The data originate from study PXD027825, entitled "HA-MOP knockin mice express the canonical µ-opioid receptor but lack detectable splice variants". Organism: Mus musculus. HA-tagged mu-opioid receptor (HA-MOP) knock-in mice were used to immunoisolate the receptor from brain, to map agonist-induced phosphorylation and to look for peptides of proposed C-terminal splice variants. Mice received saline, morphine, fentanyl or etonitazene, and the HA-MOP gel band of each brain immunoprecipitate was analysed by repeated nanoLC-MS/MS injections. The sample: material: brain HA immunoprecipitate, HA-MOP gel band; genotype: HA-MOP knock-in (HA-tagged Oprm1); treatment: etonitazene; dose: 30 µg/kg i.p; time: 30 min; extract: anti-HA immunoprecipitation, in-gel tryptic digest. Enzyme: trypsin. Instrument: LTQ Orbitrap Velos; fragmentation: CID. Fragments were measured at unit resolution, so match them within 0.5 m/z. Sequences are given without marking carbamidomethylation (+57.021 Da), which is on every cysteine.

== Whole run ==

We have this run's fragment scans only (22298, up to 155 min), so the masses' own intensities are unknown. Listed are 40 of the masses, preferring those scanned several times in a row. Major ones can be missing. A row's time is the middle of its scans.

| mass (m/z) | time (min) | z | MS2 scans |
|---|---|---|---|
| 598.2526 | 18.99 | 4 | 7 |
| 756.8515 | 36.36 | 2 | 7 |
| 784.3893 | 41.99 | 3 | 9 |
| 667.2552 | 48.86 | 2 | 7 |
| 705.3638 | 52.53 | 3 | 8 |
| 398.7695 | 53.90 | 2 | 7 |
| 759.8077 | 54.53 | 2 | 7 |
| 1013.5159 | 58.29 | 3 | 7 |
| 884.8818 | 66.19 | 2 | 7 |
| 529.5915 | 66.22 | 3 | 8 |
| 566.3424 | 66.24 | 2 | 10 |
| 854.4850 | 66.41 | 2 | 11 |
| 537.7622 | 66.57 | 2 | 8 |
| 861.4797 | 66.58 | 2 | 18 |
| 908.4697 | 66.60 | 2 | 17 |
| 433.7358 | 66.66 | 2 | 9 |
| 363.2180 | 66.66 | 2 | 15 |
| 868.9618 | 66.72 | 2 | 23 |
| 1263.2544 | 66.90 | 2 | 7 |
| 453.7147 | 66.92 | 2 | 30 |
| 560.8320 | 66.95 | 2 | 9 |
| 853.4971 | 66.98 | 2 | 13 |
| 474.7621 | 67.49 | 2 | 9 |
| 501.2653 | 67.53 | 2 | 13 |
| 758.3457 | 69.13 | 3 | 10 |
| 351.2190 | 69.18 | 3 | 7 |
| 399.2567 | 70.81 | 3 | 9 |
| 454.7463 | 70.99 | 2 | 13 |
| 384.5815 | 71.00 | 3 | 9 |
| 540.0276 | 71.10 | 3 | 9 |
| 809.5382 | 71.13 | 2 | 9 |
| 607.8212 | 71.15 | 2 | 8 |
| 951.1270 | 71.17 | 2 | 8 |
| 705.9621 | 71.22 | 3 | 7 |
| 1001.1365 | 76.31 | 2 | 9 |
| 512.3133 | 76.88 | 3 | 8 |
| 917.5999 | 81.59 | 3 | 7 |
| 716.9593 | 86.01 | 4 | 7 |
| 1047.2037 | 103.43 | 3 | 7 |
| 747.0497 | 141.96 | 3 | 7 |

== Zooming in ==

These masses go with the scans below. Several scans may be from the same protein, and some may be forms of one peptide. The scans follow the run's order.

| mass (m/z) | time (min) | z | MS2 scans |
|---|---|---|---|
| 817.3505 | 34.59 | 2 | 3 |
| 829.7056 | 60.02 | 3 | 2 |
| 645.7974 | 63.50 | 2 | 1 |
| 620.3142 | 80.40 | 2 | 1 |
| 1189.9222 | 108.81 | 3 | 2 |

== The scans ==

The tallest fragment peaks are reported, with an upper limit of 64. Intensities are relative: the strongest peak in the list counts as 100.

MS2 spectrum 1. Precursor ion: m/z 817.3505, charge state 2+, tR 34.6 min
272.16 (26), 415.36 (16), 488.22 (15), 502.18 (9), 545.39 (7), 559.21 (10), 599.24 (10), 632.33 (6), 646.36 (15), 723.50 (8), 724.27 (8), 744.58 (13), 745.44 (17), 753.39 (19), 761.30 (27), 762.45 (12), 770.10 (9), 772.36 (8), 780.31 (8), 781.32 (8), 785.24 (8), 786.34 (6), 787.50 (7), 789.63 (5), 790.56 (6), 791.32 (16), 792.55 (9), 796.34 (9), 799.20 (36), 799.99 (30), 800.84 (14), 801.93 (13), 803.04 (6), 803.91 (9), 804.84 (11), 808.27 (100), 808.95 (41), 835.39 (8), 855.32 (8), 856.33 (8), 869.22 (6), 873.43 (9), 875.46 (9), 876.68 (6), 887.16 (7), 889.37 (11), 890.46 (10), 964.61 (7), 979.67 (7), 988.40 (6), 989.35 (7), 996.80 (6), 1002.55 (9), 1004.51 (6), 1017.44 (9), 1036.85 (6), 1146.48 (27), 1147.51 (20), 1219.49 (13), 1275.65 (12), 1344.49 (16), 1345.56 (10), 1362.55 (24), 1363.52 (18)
Rank 1: no reliable match

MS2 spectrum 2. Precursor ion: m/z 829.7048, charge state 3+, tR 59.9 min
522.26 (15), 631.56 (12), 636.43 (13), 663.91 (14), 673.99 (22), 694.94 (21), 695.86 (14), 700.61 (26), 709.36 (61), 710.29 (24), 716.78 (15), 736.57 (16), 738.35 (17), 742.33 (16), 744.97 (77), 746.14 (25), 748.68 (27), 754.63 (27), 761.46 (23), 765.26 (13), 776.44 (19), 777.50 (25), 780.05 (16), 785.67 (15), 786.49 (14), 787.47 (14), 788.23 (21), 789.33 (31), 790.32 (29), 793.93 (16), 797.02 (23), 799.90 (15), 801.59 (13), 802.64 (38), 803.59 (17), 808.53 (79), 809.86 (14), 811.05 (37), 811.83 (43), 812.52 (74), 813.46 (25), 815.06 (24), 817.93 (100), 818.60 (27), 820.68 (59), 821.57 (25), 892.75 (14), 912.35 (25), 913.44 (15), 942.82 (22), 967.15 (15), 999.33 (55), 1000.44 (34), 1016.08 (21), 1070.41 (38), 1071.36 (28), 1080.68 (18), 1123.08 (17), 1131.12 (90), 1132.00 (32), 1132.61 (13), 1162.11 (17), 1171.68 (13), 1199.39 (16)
Rank 1: unknown

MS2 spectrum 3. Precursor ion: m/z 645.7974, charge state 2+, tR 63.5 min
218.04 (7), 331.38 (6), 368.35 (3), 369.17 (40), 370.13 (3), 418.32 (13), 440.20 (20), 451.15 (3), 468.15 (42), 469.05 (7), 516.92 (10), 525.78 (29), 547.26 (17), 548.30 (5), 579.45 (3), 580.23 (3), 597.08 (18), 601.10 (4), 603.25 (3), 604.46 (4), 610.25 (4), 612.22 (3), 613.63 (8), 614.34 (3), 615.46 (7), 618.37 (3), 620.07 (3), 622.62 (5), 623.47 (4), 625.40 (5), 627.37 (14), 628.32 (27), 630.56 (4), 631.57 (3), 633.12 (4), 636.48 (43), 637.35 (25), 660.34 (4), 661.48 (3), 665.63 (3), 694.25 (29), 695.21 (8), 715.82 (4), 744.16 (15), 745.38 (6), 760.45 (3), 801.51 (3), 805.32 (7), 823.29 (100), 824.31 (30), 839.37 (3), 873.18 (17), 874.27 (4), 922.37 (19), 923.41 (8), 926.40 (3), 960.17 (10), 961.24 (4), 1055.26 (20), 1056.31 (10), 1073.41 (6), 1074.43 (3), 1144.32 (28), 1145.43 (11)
Rank 1: (pyro)-QEQVEM(ox)ESLAK
Confidence: 0.99
Protein: MICOS complex subunit Mic60 (Immt, Q8CAQ8)
Ion assignments:
218.04,y2
369.17,b3
370.13,b3 13C
418.32,y4
440.20,a4
451.15,b4-NH3
468.15,b4
469.05,b4 13C
516.92,y9-H2O²⁺
525.78,y9²⁺
547.26,y5
548.30,y5 13C
597.08,b5
636.48,precursor-H2O²⁺
694.25,y6
695.21,y6 13C
744.16,b6
805.32,y7-H2O
823.29,y7
824.31,y7 13C
873.18,b7
874.27,b7 13C
922.37,y8
923.41,y8 13C
960.17,b8
961.24,b8 13C
1055.26,b9-H2O
1073.41,b9
1074.43,b9 13C
1144.32,b10
1145.43,b10 13C

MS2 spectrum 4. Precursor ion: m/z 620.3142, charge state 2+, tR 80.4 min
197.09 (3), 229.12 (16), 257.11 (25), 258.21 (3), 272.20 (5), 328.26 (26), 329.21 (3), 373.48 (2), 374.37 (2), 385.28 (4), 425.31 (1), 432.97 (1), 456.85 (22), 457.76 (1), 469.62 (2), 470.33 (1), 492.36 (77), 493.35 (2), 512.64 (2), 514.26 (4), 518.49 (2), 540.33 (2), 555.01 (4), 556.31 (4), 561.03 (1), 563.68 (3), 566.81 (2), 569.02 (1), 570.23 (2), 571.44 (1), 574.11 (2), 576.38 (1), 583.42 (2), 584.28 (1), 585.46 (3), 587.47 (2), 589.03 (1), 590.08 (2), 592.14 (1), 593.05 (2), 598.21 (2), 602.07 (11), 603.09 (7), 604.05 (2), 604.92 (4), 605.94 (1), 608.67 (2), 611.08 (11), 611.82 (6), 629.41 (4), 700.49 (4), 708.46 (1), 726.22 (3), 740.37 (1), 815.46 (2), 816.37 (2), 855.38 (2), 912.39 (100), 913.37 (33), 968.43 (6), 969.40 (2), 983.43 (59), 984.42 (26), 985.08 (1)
Rank 1: LE(me)APDADELPR
Confidence: 0.90
Protein: Aconitate hydratase, mitochondrial (Aco2, Q99KI0)
Ion assignments:
229.12,a2
257.11,b2
272.20,y2
328.26,b3
385.28,y3
456.85,y8²⁺
492.36,y9²⁺
514.26,y4
540.33,b5
563.68,y10²⁺
629.41,y5
700.49,y6
726.22,b7
815.46,y7
855.38,b8
912.39,y8
913.37,y8 13C
968.43,b9
969.40,b9 13C
983.43,y9
984.42,y9 13C

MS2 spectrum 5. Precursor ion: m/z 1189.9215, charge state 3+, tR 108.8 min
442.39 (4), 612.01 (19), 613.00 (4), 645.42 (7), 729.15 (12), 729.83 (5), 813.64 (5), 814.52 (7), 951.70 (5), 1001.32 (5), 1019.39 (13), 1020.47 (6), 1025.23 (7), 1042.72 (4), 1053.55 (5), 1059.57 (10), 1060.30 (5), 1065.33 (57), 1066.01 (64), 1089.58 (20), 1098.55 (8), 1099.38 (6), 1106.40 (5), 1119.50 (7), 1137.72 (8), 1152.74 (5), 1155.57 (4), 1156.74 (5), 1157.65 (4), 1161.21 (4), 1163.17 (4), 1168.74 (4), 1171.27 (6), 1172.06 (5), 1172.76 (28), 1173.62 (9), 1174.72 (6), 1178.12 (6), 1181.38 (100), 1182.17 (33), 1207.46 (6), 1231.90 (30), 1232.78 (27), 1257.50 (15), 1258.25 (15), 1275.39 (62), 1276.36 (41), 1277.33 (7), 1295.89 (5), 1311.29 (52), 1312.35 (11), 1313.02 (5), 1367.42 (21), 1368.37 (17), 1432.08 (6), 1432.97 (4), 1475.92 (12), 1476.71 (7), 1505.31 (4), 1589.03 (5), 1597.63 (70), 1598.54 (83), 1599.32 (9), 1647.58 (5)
Rank 1: DCVPFSELASTPSGAFFQGISFPEISTRPPLGR
Confidence: 0.90
Protein: Lamina-associated polypeptide 2, isoforms alpha/zeta (Tmpo, Q61033)
Ion assignments:
612.01,y11²⁺
729.15,y13²⁺
951.70,y17²⁺
1019.39,b9
1020.47,b9 13C
1025.23,y18²⁺
1059.57,y30-H2O³⁺ or y30-NH3³⁺
1065.33,y30³⁺
1106.40,b10
1181.38,y22²⁺
1207.46,b11
1231.90,y23²⁺
1275.39,y24²⁺
1367.42,y26²⁺
1432.08,y27²⁺
1597.63,y30²⁺

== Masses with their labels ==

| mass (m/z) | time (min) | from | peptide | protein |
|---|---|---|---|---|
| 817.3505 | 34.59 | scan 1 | no label | - |
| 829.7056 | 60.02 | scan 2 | no label | - |
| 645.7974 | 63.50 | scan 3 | (pyro)-QEQVEM(ox)ESLAK | Immt |
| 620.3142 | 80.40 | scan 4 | LE(me)APDADELPR | Aco2 |
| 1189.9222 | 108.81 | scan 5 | DCVPFSELASTPSGAFFQGISFPEISTRPPLGR | Tmpo |